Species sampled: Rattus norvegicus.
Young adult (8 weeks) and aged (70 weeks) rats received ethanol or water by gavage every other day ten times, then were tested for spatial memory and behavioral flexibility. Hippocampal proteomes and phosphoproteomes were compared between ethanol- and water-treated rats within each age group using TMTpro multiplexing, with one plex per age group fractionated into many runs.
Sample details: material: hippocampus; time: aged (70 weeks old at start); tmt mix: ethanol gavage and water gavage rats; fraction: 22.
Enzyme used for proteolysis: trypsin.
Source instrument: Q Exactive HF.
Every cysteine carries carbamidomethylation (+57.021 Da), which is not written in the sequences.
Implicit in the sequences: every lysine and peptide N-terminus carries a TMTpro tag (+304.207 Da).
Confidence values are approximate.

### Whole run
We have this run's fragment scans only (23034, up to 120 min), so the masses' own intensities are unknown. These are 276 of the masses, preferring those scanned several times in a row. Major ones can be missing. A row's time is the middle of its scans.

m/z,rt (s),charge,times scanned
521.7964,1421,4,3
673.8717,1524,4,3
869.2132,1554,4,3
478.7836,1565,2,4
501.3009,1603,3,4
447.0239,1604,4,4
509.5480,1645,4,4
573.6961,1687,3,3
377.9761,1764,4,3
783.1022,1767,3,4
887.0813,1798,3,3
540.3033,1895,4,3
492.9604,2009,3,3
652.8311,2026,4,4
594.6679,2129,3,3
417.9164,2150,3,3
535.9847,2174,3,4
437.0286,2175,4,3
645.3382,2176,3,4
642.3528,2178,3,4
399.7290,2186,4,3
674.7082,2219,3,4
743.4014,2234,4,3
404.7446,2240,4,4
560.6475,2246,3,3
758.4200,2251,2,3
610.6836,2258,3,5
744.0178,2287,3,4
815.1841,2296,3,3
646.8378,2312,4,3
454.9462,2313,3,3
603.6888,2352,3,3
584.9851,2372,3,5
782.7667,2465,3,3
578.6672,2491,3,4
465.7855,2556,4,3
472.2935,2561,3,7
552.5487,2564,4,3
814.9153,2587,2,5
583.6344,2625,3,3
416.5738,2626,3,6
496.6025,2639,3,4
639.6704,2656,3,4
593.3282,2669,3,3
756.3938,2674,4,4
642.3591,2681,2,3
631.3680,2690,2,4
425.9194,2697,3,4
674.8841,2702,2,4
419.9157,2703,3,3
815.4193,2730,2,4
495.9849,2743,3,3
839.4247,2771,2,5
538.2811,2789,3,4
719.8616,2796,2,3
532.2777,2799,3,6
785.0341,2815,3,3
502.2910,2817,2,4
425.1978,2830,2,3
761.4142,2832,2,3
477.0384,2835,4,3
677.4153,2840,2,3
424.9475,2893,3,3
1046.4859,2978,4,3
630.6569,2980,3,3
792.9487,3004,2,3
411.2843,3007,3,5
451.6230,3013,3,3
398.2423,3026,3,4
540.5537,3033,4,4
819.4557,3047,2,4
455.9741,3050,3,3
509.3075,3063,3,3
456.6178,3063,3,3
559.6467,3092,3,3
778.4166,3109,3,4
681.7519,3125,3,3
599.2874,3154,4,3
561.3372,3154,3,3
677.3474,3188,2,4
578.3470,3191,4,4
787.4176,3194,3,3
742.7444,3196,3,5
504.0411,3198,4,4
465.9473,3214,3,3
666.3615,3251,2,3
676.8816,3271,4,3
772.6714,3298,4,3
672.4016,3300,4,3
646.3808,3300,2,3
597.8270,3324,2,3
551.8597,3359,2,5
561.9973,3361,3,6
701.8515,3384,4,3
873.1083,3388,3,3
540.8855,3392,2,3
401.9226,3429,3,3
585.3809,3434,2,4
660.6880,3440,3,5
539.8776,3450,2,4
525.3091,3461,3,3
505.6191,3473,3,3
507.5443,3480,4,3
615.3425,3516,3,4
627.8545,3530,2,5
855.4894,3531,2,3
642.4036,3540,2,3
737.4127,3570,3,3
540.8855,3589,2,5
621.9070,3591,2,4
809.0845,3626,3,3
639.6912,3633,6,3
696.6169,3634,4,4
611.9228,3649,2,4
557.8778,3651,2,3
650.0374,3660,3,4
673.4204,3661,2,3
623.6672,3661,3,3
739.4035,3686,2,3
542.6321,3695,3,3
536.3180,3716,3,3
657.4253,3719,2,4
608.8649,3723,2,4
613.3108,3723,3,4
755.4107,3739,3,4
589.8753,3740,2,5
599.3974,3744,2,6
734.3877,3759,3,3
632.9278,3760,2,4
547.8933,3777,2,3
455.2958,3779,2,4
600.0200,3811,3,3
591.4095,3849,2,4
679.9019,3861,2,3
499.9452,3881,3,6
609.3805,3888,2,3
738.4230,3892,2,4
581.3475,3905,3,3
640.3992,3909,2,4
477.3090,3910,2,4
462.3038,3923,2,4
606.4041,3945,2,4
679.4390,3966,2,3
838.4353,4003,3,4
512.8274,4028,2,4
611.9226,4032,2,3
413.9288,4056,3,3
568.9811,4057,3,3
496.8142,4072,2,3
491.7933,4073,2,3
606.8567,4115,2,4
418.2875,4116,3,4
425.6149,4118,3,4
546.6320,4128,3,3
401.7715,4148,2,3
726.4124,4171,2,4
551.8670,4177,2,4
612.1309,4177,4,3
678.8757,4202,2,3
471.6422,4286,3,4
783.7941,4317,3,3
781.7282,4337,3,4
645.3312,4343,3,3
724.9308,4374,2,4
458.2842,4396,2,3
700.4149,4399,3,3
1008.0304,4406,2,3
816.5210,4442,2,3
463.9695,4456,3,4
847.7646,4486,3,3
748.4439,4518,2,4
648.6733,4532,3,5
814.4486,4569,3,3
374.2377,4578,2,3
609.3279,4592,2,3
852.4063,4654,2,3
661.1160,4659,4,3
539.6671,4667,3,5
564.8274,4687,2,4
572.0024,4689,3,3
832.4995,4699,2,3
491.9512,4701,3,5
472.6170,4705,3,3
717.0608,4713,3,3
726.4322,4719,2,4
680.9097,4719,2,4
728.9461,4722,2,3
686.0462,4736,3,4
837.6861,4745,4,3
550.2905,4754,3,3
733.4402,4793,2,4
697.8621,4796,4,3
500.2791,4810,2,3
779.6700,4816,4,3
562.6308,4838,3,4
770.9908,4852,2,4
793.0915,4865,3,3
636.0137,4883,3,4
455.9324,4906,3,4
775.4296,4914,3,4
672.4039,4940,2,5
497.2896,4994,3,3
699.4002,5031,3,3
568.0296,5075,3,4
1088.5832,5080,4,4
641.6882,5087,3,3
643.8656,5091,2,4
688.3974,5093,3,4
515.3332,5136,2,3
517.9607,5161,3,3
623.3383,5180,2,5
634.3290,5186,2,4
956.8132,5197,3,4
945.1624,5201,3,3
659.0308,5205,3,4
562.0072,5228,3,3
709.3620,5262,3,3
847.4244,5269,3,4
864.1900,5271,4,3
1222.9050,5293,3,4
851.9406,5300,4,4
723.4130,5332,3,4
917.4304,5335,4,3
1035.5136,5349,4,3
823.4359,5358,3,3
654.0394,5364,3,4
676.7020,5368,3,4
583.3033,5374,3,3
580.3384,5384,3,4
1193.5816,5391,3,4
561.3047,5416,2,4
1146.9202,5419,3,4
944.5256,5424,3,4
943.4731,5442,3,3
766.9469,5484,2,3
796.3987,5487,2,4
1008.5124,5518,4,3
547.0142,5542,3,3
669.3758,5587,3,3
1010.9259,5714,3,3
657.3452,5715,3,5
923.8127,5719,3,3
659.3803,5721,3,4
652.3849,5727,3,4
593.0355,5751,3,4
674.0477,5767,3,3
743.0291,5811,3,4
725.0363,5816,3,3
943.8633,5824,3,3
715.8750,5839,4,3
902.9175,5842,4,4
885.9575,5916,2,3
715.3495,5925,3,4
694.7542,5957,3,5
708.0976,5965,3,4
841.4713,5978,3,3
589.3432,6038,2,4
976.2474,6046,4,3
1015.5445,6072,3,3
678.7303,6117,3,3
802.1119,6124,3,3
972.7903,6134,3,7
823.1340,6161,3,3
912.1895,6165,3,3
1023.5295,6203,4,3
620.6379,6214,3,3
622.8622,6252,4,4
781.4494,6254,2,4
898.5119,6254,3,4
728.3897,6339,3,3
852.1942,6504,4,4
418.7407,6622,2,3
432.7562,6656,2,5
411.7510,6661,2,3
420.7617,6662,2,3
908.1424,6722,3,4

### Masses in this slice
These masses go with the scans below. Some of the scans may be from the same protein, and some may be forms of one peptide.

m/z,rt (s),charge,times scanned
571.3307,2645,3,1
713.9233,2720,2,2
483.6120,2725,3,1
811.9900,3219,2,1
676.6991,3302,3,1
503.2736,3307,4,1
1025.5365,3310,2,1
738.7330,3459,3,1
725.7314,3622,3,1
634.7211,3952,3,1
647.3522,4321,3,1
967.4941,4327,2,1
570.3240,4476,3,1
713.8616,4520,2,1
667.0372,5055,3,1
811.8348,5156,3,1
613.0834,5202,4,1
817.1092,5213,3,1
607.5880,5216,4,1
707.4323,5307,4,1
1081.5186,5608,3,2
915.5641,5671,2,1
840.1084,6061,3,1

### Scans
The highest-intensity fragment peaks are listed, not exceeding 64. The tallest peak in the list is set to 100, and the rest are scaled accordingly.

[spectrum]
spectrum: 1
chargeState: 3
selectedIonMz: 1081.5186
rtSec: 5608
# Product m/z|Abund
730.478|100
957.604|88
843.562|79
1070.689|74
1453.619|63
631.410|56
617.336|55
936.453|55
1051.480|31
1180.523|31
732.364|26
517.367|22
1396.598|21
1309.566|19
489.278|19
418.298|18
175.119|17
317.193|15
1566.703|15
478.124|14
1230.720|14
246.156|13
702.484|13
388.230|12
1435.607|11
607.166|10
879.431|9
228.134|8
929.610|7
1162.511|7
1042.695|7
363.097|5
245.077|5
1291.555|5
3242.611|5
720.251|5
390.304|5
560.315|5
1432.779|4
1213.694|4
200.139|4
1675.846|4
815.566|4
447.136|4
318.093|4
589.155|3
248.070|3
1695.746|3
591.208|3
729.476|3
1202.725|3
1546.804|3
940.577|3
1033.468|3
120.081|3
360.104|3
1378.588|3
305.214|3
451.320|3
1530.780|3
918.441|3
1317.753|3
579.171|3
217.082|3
Proposed sequence: no peptide assigned

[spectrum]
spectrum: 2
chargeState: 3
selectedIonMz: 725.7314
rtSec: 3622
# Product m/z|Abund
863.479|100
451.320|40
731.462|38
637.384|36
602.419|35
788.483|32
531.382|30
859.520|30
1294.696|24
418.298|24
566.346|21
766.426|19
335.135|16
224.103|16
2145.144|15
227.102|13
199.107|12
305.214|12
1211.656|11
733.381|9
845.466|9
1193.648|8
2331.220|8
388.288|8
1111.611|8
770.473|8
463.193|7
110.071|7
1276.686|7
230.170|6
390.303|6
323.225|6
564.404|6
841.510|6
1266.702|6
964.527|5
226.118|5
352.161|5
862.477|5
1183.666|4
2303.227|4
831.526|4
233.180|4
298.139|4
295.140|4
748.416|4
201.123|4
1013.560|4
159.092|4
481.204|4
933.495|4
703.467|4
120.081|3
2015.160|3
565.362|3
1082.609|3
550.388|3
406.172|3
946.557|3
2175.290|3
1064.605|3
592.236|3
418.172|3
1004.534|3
Proposed sequence: IIAEGAN[-17.0265]GPTTPEADK
Confidence in the match: 0.70
Protein: Glutamate dehydrogenase 1, mitochondrial (Glud1, P10860), if the peptide is right
Identified fragments: internal PT = 199.107, internal PE = 227.102, internal PEA = 298.139, whole tag = 305.214, a1 = 390.303, b1 = 418.298, y1 = 451.320, b2 = 531.382, y2 = 566.346, b3 = 602.419, y3 = 637.384, a4 = 703.467, b4 = 731.462, y4-18 = 748.416, y4 = 766.426, b5-18 = 770.473, b5 = 788.483, a6 = 831.526, b6-18 = 841.510, y5-18 = 845.466, b6 = 859.520, y5 = 863.479, y6 = 964.527, b8 = 1013.560, a10 = 1183.666, b10-18 = 1193.648, b10 = 1211.656, b11-18 = 1294.696

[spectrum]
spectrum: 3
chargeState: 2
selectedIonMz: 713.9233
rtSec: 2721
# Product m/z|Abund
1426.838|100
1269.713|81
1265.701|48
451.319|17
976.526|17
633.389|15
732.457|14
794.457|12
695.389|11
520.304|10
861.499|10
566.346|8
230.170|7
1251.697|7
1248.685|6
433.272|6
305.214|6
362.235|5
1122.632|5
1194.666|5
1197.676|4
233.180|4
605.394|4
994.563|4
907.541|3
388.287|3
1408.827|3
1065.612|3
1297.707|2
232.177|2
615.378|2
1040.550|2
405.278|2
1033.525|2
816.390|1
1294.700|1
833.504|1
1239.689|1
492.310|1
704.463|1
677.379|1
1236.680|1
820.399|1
Proposed sequence: GASIVEDK
Confidence in the match: 0.99
Protein: Glutamate dehydrogenase 1, mitochondrial (Glud1, P10860)
Identified fragments: whole tag = 305.214, b1 = 362.235, a2 = 405.278, b2 = 433.272, y1 = 451.319, a3 = 492.310, b3 = 520.304, y2 = 566.346, a4 = 605.394, b4-18 = 615.378, b4 = 633.389, y3-18 = 677.379, y3 = 695.389, a5 = 704.463, b5 = 732.457, y4 = 794.457, a6 = 833.504, b6 = 861.499, y5 = 907.541, b7 = 976.526, y7 = 1065.612, parent = 1426.838

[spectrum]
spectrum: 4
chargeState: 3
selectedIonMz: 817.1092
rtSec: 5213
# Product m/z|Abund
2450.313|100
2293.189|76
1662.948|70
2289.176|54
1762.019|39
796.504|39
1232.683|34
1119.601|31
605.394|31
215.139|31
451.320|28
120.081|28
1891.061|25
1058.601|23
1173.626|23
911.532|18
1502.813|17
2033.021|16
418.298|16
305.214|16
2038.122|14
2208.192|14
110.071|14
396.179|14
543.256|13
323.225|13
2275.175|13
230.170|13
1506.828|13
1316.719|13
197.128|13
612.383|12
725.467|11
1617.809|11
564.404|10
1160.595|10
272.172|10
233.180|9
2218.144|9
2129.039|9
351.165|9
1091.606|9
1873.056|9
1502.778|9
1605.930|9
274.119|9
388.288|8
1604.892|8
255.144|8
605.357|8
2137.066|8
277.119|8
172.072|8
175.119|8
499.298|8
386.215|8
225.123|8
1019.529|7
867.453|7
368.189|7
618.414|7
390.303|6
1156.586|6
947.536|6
Proposed sequence: ITVVDDADTVELCGALK with a sodium ion in place of a proton (+21.982 Da); the site is not settled
Confidence in the match: 0.40
Protein: Glycerol-3-phosphate dehydrogenase [NAD(+)] (Gpd1l, D3ZAP9), if the peptide is right
Identified fragments: whole tag = 305.214, a1 = 390.303, b1 = 418.298, y1 = 451.320, y2 = 564.404, b3 = 618.414, b6 = 947.536, y9 = 1316.719, y11 = 1502.778, y12 = 1617.809

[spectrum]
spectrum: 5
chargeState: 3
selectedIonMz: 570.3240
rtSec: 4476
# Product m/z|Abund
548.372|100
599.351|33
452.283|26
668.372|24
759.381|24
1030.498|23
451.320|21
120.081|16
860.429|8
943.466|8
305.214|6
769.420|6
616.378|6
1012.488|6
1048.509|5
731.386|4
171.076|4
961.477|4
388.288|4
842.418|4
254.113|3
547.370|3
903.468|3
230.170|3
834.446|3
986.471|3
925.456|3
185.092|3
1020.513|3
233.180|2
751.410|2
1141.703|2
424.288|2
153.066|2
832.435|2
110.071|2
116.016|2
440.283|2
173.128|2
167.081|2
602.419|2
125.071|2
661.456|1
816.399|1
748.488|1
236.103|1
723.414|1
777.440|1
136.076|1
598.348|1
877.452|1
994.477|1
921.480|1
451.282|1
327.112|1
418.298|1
Proposed sequence: FFCTTSIPK
Confidence in the match: 0.99
Protein: C2 calcium-dependent domain containing 5 (C2cd5, A0ABK0LND7)
Identified fragments: immonium F = 120.081, whole tag = 305.214, a1 = 424.288, y1 = 451.320, b1 = 452.283, y2 = 548.372, b2 = 599.351, y3 = 661.456, a3 = 731.386, y4 = 748.488, b3 = 759.381, a4 = 832.435, b4-18 = 842.418, b4 = 860.429, b5-18 = 943.466, b5 = 961.477, a6 = 1020.513, b6-18 = 1030.498, b6 = 1048.509

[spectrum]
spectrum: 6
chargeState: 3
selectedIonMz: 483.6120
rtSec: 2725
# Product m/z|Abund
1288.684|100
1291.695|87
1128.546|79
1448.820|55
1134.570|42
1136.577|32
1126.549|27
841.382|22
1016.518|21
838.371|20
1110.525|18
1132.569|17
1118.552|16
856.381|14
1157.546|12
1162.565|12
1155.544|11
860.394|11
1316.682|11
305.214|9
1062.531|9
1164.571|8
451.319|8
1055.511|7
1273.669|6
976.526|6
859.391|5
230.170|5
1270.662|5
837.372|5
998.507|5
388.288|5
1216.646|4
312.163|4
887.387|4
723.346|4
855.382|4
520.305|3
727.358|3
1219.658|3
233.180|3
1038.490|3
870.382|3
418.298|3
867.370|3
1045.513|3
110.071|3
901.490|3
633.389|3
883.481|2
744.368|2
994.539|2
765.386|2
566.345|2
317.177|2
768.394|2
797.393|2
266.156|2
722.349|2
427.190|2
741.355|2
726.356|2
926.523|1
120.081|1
Proposed sequence: unassigned

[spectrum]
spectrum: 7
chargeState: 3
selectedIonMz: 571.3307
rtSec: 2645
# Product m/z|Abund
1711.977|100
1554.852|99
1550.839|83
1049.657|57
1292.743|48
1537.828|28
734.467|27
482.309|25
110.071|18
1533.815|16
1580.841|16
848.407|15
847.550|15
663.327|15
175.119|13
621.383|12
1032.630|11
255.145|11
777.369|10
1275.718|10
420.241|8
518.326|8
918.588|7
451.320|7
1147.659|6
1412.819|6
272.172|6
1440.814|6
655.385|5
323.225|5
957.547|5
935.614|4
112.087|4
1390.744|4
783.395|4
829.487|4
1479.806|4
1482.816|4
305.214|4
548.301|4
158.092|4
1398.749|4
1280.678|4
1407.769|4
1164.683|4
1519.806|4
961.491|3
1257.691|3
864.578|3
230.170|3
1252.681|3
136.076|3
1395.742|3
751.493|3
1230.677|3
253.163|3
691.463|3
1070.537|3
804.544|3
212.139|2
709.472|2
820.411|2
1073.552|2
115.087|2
Proposed sequence: DQDNAIIRPLPR
Confidence in the match: 0.99
Protein: DnaJ heat shock protein family (Hsp40) member C13 (Dnajc13, A0A8I6AFJ7)
Identified fragments: immonium R-17 = 112.087, y1-17 = 158.092, y1 = 175.119, y2-17 = 255.145, y2 = 272.172, whole tag = 305.214, b1 = 420.241, y4 = 482.309, b2 = 548.301, y5-17 = 621.383, b3 = 663.327, y6-17 = 734.467, y6 = 751.493, b4 = 777.369, a5 = 820.411, y7-17 = 847.550, b5 = 848.407, y7 = 864.578, y8-17 = 918.588, y8 = 935.614, b6 = 961.491, y9-17 = 1032.630, y9 = 1049.657, y10-17 = 1147.659, y10 = 1164.683, b8 = 1230.677, y11-17 = 1275.718, y11 = 1292.743, a10 = 1412.819, b10 = 1440.814, parent = 1711.977

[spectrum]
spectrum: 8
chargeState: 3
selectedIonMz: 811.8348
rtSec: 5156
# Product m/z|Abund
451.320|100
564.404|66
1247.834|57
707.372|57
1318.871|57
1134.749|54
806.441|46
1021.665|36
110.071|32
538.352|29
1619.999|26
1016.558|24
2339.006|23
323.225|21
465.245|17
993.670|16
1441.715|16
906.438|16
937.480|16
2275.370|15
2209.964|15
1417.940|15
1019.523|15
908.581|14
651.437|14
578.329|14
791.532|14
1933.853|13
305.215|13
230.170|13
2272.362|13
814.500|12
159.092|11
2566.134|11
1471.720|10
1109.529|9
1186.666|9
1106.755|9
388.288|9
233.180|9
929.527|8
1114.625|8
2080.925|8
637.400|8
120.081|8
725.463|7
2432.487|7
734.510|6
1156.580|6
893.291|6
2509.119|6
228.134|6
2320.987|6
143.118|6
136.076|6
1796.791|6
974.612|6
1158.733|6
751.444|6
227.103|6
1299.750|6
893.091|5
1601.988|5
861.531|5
Proposed sequence: KGNIILAVSDYISK
Confidence in the match: 0.99
Protein: Constitutive coactivator of peroxisome proliferator-activated receptor gamma (Fam120b, A0A0G2K8J8)
Identified fragments: immonium Y = 136.076, internal NI = 228.134, whole tag = 305.215, y1 = 451.320, y2 = 538.352, y3 = 651.437, y4 = 814.500, b3 = 908.581, y5 = 929.527, a4 = 993.670, y6 = 1016.558, b4 = 1021.665, a5 = 1106.755, b5 = 1134.749, y8 = 1186.666, b6 = 1247.834, y9 = 1299.750, b7 = 1318.871, b8 = 1417.940, b10-18 = 1601.988, b10 = 1619.999
Looks chimeric with: CIEVMGDGCLNNEHFEELGGILK (4+, m/z 811.41): y2 = 564.404, b2 = 578.329, b3 = 707.372, y4 = 734.510, y5 = 791.532, b4 = 806.441, b5 = 937.480, b7 = 1109.529, b13 = 1796.791, b14 = 1933.853, b15 = 2080.925, b16 = 2209.964, b17 = 2339.006, b19 = 2509.119, b20 = 2566.134

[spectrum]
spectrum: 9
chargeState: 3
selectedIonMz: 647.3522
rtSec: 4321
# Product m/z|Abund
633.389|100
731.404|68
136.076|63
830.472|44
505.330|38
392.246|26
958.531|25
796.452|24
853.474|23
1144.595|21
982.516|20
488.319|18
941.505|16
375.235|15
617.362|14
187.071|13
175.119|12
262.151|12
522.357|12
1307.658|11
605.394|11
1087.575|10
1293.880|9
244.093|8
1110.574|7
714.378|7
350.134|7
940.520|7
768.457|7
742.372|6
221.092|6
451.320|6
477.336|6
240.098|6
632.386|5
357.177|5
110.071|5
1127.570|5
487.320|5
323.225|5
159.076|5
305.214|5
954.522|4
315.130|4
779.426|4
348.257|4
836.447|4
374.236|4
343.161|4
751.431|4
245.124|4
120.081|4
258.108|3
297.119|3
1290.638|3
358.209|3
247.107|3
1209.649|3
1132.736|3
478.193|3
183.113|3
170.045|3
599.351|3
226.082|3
Proposed sequence: SLQYGEQVNEILSR
Confidence in the match: 0.99
Protein: DnaJ heat shock protein family (Hsp40) member C13 (Dnajc13, A0A8I6AFJ7)
Identified fragments: immonium Y = 136.076, internal GE-28 = 159.076, y1 = 175.119, internal GE = 187.071, internal YG = 221.092, internal NE-18 = 226.082, internal EQ-18 = 240.098, internal NE = 244.093, y2-17 = 245.124, internal EQ = 258.108, y2 = 262.151, internal GEQ-18 = 297.119, whole tag = 305.214, internal GEQ = 315.130, internal VNE = 343.161, internal YGE = 350.134, internal EQV = 357.177, y3-17 = 358.209, y3 = 375.235, b1 = 392.246, a2 = 477.336, internal QYGE = 478.193, b2-18 = 487.320, y4 = 488.319, b2 = 505.330, y5-18 = 599.351, a3 = 605.394, y5 = 617.362, b3 = 633.389, y6-17 = 714.378, y6 = 731.404, a4 = 768.457, b4-17 = 779.426, b4 = 796.452, y7 = 830.472, b5-17 = 836.447, b5 = 853.474, y8-18 = 940.520, y8-17 = 941.505, a6 = 954.522, y8 = 958.531, b6 = 982.516, y9 = 1087.575, b7 = 1110.574, y10-17 = 1127.570, y10 = 1144.595, b8 = 1209.649, y11-17 = 1290.638, y11 = 1307.658

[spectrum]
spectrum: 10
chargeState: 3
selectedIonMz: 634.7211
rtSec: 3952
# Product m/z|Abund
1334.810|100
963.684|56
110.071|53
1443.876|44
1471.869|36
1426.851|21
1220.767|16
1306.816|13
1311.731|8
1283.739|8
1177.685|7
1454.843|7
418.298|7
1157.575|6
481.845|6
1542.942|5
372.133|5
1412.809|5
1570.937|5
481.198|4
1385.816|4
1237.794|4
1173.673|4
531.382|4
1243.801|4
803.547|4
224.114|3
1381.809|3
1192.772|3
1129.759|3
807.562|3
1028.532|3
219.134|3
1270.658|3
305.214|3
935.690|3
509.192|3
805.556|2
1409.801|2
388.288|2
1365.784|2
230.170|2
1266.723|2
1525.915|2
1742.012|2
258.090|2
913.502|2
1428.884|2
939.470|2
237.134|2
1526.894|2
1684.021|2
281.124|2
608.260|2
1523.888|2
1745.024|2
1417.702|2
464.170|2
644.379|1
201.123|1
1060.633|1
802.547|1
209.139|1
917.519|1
Proposed sequence: IIKPCNHVLSL
Confidence in the match: 0.99
Protein: Glutamate dehydrogenase 1, mitochondrial (Glud1, P10860)
Identified fragments: immonium H = 110.071, y2-18 = 201.123, internal HV-28 = 209.139, y2 = 219.134, internal HV = 237.134, internal PC = 258.090, whole tag = 305.214, internal PCN = 372.133, b1 = 418.298, internal PCNH = 509.192, b2 = 531.382, internal PCNHV = 608.260, a3 = 935.690, y8 = 939.470, b3 = 963.684, a5 = 1192.772, b5 = 1220.767, a6 = 1306.816, b6 = 1334.810, a7 = 1443.876, b7-17 = 1454.843, b7 = 1471.869, a8 = 1542.942, b8 = 1570.937, b9 = 1684.021

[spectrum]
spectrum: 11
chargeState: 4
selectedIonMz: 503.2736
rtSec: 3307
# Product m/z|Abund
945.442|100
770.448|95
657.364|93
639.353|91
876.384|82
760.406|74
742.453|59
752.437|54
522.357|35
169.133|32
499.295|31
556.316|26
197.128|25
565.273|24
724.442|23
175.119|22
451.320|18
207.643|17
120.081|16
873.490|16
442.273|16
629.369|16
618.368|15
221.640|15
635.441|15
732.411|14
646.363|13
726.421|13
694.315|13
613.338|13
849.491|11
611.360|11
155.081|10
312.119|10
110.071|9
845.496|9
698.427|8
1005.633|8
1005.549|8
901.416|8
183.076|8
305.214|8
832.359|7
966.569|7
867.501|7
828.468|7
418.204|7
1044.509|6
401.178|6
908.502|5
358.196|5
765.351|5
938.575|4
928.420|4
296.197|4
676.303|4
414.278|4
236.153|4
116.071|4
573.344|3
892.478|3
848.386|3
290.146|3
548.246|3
Proposed sequence: HGGTIPVVPT[-18.0106]AEFQDR
Confidence in the match: 0.90
Protein: Glutamate dehydrogenase 1, mitochondrial (Glud1, P10860)
Identified fragments: immonium H = 110.071, immonium F = 120.081, internal T[-18.0106]A = 155.081, internal PV-28 = 169.133, y1 = 175.119, internal PV = 197.128, b1^2+ = 221.640, y2 = 290.146, internal PVV = 296.197, whole tag = 305.214, y3-17 = 401.178, a1 = 414.278, y3 = 418.204, b1 = 442.273, b2 = 499.295, y4-17 = 548.246, b3 = 556.316, y4 = 565.273, a4 = 629.369, b4-18 = 639.353, b4 = 657.364, y5-18 = 676.303, y5 = 694.315, a5 = 742.453, b5-18 = 752.437, y6 = 765.351, b5 = 770.448, y7 = 848.386, b6-18 = 849.491, b6 = 867.501, y8-17 = 928.420, a7 = 938.575, y8 = 945.442, b7 = 966.569, y9 = 1044.509

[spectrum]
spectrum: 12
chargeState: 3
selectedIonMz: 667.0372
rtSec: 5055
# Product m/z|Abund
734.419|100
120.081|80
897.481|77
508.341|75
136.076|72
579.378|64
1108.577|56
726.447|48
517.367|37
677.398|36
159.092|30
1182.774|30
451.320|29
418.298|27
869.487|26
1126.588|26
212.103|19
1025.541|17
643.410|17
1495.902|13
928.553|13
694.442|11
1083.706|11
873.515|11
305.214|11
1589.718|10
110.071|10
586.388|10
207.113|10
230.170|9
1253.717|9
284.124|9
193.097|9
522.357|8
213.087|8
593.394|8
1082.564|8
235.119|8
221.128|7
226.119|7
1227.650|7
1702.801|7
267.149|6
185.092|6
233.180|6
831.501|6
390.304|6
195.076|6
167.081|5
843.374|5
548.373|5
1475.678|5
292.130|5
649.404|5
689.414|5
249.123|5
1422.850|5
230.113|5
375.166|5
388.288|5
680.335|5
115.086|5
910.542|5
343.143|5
Proposed sequence: LVCGYQTFFAGK
Confidence in the match: 0.99
Protein: N-acetylglucosamine-6-sulfatase (Gns, Q32KJ5)
Identified fragments: immonium F = 120.081, immonium Y = 136.076, internal QT-18 = 212.103, internal TF-28 = 221.128, internal QT = 230.113, internal TF = 249.123, internal YQ = 292.130, whole tag = 305.214, a1 = 390.304, b1 = 418.298, y1 = 451.320, y2 = 508.341, b2 = 517.367, y3 = 579.378, a3 = 649.404, b3 = 677.398, y4 = 726.447, b4 = 734.419, a5 = 869.487, y5 = 873.515, b5 = 897.481, b6 = 1025.541, b7-18 = 1108.577, b7 = 1126.588

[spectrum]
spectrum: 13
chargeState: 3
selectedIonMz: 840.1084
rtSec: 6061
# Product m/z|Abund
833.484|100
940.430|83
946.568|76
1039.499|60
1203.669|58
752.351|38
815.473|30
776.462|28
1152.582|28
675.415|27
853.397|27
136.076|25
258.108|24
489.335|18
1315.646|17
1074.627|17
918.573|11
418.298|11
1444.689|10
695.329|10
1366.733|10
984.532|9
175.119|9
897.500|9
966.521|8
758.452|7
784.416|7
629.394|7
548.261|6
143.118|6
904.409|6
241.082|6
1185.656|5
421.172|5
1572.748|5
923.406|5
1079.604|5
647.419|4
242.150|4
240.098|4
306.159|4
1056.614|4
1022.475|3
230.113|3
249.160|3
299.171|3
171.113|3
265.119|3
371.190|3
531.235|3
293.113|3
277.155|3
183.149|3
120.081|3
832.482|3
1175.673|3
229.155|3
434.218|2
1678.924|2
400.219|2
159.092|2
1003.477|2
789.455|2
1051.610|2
Proposed sequence: LAWTGIQEYLVSTGFNQMR
Confidence in the match: 0.99
Protein: Coronin-7 (Coro7, O35828)
Identified fragments: immonium F = 120.081, immonium Y = 136.076, internal GI-28 = 143.118, immonium W = 159.092, internal GI = 171.113, y1 = 175.119, internal QE-28 = 230.113, internal QE-18 = 240.098, internal IQ = 242.150, internal YL-28 = 249.160, internal QE = 258.108, internal EY-28 = 265.119, internal YL = 277.155, internal EY = 293.113, internal GIQ = 299.171, y2 = 306.159, internal IQE = 371.190, internal TGIQ = 400.219, b1 = 418.298, internal QEY = 421.172, y3 = 434.218, b2 = 489.335, y4-17 = 531.235, y4 = 548.261, a3 = 647.419, b3 = 675.415, y5 = 695.329, y6 = 752.351, b4-18 = 758.452, b4 = 776.462, b5-18 = 815.473, b5 = 833.484, y7 = 853.397, a6 = 918.573, y8-17 = 923.406, y8 = 940.430, b6 = 946.568, y9-17 = 1022.475, y9 = 1039.499, b7-18 = 1056.614, b7 = 1074.627, y10 = 1152.582, a8 = 1175.673, b8-18 = 1185.656, b8 = 1203.669, y11 = 1315.646, b9 = 1366.733, y12 = 1444.689, y13 = 1572.748

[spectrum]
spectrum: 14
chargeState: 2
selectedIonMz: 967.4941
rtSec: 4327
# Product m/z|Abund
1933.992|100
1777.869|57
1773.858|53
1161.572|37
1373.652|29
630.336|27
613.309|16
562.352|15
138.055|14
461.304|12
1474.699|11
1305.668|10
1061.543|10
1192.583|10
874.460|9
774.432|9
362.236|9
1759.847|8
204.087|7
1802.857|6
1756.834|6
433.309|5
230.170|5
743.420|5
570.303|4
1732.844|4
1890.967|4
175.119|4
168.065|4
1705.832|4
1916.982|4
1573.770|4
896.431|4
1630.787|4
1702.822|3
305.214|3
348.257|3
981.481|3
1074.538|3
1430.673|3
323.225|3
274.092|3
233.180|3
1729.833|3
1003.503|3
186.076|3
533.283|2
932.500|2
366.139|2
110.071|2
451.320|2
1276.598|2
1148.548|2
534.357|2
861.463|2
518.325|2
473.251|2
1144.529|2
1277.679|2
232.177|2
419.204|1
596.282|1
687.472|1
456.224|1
Proposed sequence: not identified

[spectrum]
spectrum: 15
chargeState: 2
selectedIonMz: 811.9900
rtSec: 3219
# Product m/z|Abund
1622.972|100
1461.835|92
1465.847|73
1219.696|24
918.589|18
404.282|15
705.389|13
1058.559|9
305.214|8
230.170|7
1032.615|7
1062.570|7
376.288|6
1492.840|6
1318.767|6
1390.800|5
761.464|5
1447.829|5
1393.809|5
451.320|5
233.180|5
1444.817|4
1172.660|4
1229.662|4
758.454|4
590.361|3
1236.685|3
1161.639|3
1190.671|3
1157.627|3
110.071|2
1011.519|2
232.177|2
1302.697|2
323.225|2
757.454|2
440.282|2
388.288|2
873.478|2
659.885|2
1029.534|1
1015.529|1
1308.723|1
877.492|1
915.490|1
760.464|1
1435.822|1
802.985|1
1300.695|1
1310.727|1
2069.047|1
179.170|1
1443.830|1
Proposed sequence: none found

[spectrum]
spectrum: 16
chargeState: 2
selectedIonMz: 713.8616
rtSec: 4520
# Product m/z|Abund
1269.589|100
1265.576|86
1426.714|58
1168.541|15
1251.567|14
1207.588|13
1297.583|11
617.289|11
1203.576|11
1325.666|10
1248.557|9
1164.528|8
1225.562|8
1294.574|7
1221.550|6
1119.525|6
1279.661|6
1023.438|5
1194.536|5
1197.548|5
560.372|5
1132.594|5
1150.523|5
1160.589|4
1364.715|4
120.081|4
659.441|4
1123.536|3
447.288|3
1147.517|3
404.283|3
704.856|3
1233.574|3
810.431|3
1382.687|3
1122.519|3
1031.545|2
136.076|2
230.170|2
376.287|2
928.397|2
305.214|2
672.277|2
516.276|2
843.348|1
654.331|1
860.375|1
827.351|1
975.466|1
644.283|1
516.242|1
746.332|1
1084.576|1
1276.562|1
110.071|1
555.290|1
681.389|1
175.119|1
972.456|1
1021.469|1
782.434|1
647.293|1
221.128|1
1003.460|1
Proposed sequence: no confident match

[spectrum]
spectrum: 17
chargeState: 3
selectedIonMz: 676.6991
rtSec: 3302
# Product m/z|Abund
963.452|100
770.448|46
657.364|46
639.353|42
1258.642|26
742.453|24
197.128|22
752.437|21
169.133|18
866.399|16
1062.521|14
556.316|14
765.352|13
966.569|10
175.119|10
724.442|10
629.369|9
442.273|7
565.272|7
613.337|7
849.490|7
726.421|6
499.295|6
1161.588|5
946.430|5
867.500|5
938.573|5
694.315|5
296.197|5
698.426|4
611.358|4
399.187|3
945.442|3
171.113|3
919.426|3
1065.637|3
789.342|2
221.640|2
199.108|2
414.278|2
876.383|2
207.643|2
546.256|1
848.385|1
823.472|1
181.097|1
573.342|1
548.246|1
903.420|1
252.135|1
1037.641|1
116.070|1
Against scan 11, the neutral mass is about 18.01 Da heavier. Shared peaks include scan 11's b4, b5, b6, b7, y1, y4, y5 and y6. Shifted by that mass: that scan's y7 to 866.399, y8 to 963.452, y9 to 1062.521.
Proposed sequence: HGGTIPVVPTAEFQDR
Confidence in the match: 0.99
Protein: Glutamate dehydrogenase 1, mitochondrial (Glud1, P10860)
Identified fragments: internal PV-28 = 169.133, internal PT-28 = 171.113, y1 = 175.119, internal PT-18 = 181.097, internal PV = 197.128, internal PT = 199.108, b1^2+ = 221.640, internal PVV = 296.197, internal PTAE = 399.187, a1 = 414.278, b1 = 442.273, b2 = 499.295, internal PTAEF = 546.256, y4-17 = 548.246, b3 = 556.316, y4 = 565.272, a4 = 629.369, b4-18 = 639.353, b4 = 657.364, y5 = 694.315, a5 = 742.453, b5-18 = 752.437, y6 = 765.352, b5 = 770.448, y7-18 = 848.385, b6-18 = 849.490, y7 = 866.399, b6 = 867.500, a7 = 938.573, y8-18 = 945.442, y8-17 = 946.430, y8 = 963.452, b7 = 966.569, a8 = 1037.641, y9 = 1062.521, b8 = 1065.637, y10 = 1161.588, y11 = 1258.642

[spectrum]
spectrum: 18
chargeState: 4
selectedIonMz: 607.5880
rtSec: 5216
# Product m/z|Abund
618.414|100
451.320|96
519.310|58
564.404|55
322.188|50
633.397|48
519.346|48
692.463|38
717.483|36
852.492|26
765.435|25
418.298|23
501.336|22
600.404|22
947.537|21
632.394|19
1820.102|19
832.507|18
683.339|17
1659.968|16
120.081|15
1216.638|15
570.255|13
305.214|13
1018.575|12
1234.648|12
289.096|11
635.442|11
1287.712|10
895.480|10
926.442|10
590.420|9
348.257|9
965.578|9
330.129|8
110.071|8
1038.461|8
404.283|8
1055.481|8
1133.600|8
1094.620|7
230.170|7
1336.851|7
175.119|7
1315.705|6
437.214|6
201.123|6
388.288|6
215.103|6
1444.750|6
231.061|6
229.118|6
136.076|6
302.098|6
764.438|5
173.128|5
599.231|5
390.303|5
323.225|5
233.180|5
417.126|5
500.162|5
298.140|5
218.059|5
Proposed sequence: ITVVDDADTVELCGALK
Confidence in the match: 0.99
Protein: Glycerol-3-phosphate dehydrogenase [NAD(+)] (Gpd1l, D3ZAP9)
Identified fragments: internal TV-28 = 173.128, internal TV = 201.123, internal VD = 215.103, internal CG = 218.059, internal VE = 229.118, internal DD = 231.061, internal CGA = 289.096, internal DDA = 302.098, whole tag = 305.214, internal VDD = 330.129, a1 = 390.303, internal DDAD = 417.126, b1 = 418.298, y1 = 451.320, b2-18 = 501.336, b2 = 519.346, y2 = 564.404, a3 = 590.420, b3-18 = 600.404, b3 = 618.414, y3 = 635.442, y4 = 692.463, b4 = 717.483, b5 = 832.507, y5 = 852.492, b6 = 947.537, y6 = 965.578, b7 = 1018.575, y7 = 1094.620, b8 = 1133.600, b9-18 = 1216.638, b9 = 1234.648, b10-18 = 1315.705, b11-18 = 1444.750

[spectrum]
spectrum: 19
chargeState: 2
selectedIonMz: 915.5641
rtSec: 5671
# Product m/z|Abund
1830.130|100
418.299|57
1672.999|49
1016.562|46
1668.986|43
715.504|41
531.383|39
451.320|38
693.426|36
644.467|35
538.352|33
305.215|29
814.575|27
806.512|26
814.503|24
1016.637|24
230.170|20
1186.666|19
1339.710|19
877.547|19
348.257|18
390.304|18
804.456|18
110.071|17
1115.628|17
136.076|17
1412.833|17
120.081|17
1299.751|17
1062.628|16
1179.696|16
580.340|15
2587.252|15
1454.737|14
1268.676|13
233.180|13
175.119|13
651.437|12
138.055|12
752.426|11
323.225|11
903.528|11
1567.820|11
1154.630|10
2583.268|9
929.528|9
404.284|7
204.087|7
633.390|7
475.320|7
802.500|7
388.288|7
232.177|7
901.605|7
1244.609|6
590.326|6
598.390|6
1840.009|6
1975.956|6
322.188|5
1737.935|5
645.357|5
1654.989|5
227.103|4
Against scan 8, the neutral mass is about 603.37 Da lighter. Recurring here: that scan's y1, y2, y3, y4, y5, y6, y8 and y9. Shifted by that mass: scan 8's b4 to 418.299 (b1 here), b5 to 531.383 (b2 here), b6 to 644.467 (b3 here), b7 to 715.504 (b4 here), b8 to 814.575 (b5 here).
Proposed sequence: IILAVSDYISK
Confidence in the match: 0.99
Protein: Constitutive coactivator of peroxisome proliferator-activated receptor gamma (Fam120b, A0A0G2K8J8)
Identified fragments: immonium Y = 136.076, whole tag = 305.215, a1 = 390.304, b1 = 418.299, y1 = 451.320, b2 = 531.383, y2 = 538.352, b3 = 644.467, y3 = 651.437, b4 = 715.504, y4 = 814.503, b5 = 814.575, b6 = 901.605, y5 = 929.528, y6 = 1016.562, b7 = 1016.637, y7 = 1115.628, b8 = 1179.696, y8 = 1186.666, y9 = 1299.751, y10 = 1412.833, parent = 1830.130

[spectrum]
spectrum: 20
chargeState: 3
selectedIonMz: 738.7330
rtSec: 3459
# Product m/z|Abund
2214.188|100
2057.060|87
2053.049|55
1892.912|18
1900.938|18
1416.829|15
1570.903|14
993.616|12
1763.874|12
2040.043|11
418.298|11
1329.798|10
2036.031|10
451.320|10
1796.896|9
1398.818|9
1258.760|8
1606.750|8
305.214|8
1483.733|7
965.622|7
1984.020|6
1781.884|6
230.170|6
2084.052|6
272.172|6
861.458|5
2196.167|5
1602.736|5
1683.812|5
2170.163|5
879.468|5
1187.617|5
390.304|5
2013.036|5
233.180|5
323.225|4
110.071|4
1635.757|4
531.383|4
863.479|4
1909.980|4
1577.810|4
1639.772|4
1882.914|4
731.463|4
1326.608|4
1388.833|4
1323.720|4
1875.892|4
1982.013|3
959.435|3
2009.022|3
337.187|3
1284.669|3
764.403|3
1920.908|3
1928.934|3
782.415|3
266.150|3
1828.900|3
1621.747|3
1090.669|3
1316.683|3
Proposed sequence: none found

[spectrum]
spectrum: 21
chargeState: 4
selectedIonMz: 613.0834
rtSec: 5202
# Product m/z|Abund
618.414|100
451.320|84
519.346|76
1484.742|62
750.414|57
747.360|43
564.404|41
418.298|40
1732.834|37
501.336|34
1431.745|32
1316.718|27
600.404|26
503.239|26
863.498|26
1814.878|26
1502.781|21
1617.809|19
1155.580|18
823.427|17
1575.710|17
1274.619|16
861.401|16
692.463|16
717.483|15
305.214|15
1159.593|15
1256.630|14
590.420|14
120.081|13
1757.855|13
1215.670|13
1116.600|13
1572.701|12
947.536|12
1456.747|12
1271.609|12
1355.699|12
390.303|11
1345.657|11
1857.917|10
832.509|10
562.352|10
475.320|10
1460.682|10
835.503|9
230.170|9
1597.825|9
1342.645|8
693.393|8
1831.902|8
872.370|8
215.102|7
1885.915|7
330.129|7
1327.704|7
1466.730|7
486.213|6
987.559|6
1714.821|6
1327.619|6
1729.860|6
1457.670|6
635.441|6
Against scan 18, this peptide measures about 21.98 Da heavier. Shared peaks include scan 18's b3, b4, b5, b6, y1, y2, y3 and y4. Moved by the same mass: scan 18's y7 to 1116.600.
Proposed sequence: ITVVDDADTVELCGALK with a sodium ion in place of a proton (+21.982 Da) (unlocalised)
Confidence in the match: 0.90
Protein: Glycerol-3-phosphate dehydrogenase [NAD(+)] (Gpd1l, D3ZAP9)
Identified fragments: internal VD = 215.102, whole tag = 305.214, internal VDD = 330.129, a1 = 390.303, b1 = 418.298, y1 = 451.320, b2-18 = 501.336, b2 = 519.346, y2 = 564.404, a3 = 590.420, b3-18 = 600.404, b3 = 618.414, y3 = 635.441, y4 = 692.463, b4 = 717.483, b5 = 832.509, b6 = 947.536, y7 = 1116.600, y8 = 1215.670, y9 = 1316.718, y10 = 1431.745, a11 = 1456.747, b11-18 = 1466.730, b11 = 1484.742, y11 = 1502.781, b12 = 1597.825, y12 = 1617.809, y13-18 = 1714.821, a13 = 1729.860, y13 = 1732.834, b13 = 1757.855, b14 = 1814.878, y14 = 1831.902, a15 = 1857.917, b15 = 1885.915

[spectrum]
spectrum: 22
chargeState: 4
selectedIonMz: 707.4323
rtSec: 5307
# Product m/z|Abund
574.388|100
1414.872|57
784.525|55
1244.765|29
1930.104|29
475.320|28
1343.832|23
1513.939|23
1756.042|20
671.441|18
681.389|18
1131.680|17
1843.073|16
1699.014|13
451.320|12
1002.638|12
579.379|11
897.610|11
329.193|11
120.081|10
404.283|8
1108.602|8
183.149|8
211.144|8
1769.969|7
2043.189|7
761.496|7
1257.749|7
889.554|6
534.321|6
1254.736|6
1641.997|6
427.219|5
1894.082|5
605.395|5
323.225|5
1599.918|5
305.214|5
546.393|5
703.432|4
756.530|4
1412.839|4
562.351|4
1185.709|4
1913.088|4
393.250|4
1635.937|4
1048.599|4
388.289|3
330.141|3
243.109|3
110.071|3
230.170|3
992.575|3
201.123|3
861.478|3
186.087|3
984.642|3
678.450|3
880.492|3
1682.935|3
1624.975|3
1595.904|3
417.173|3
Proposed sequence: VAVPLLSSGGQVAVLELQKPGR
Confidence in the match: 0.99
Protein: Coronin-7 (Coro7, O35828)
Identified fragments: internal PL-28 = 183.149, internal GQ = 186.087, internal LS = 201.123, internal PL = 211.144, internal GGQ = 243.109, whole tag = 305.214, y3 = 329.193, internal SGGQ = 330.141, b1 = 404.283, b2 = 475.320, a3 = 546.393, b3 = 574.388, b4 = 671.441, a5 = 756.530, y4 = 761.496, b5 = 784.525, y5 = 889.554, b6 = 897.610, b7 = 984.642, y6 = 1002.638, y7 = 1131.680, b10 = 1185.709, y8 = 1244.765, y9 = 1343.832, b12 = 1412.839, y10 = 1414.872, y11 = 1513.939, y12-17 = 1624.975, y12 = 1641.997, y13 = 1699.014, y14 = 1756.042, y15 = 1843.073, y16-17 = 1913.088, y16 = 1930.104, y17 = 2043.189

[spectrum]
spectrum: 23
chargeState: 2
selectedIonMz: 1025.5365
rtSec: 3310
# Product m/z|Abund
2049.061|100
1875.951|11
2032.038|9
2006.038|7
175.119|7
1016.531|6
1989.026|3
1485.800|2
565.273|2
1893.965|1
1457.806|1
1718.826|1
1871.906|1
Proposed sequence: HGGTIPVVPTAEFQDR plus a sodium ion in place of a proton (+21.982 Da), site not determined
Confidence in the match: 0.40
Protein: Glutamate dehydrogenase 1, mitochondrial (Glud1, P10860), if the peptide is right
Identified fragments: y1 = 175.119, y4 = 565.273, parent-18^2+ = 1016.531, a12 = 1457.806, b12 = 1485.800, b15 = 1875.951

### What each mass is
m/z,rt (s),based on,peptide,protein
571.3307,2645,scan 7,DQDNAIIRPLPR,Dnajc13
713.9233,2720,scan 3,GASIVEDK,Glud1
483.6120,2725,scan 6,no label,-
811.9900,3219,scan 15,no label,-
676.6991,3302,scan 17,HGGTIPVVPTAEFQDR,Glud1
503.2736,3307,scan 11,HGGTIPVVPT[-18.0106]AEFQDR,Glud1
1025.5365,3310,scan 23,"HGGTIPVVPTAEFQDR plus a sodium ion in place of a proton (+21.982 Da), site not determined (only a guess)","Glud1, if the peptide is right"
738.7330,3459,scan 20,no label,-
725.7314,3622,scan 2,IIAEGAN[-17.0265]GPTTPEADK (uncertain),"Glud1, if the peptide is right"
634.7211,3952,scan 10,IIKPCNHVLSL,Glud1
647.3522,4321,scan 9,SLQYGEQVNEILSR,Dnajc13
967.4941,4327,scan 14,no label,-
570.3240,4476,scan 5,FFCTTSIPK,C2cd5
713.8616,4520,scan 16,no label,-
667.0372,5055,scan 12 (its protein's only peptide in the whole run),LVCGYQTFFAGK,Gns (rests on one peptide)
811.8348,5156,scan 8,KGNIILAVSDYISK,Fam120b
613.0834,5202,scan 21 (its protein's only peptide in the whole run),"ITVVDDADTVELCGALK plus a sodium ion in place of a proton (+21.982 Da), site not determined",Gpd1l (rests on one peptide)
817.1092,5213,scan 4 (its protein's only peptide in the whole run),ITVVDDADTVELCGALK with a sodium ion in place of a proton (+21.982 Da); the site is not settled (only a guess),"Gpd1l, if the peptide is right (rests on one peptide)"
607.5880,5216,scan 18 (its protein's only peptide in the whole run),ITVVDDADTVELCGALK,Gpd1l (rests on one peptide)
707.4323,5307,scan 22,VAVPLLSSGGQVAVLELQKPGR,Coro7
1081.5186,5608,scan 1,no label,-
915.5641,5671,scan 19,IILAVSDYISK,Fam120b
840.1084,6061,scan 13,LAWTGIQEYLVSTGFNQMR,Coro7

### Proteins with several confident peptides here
- Scans 3, 10, 11 and 17: 3 peptides of Glutamate dehydrogenase 1, mitochondrial (Glud1, P10860). These scans cover residues 77-84, 108-118 and 481-496 of its 558 residues. Scans 2 and 23 may belong here too.
- Scans 7 and 9: 2 peptides of DnaJ heat shock protein family (Hsp40) member C13 (Dnajc13, A0A8I6AFJ7). These scans cover residues 1070-1081 and 2177-2190 of its 2251 residues.
- Scans 8 and 19: 2 peptides of Constitutive coactivator of peroxisome proliferator-activated receptor gamma (Fam120b, A0A0G2K8J8). These scans cover residues 260-273 of its 789 residues.
- Scans 13 and 22: 2 peptides of Coronin-7 (Coro7, O35828). These scans cover residues 218-236 and 508-529 of its 922 residues.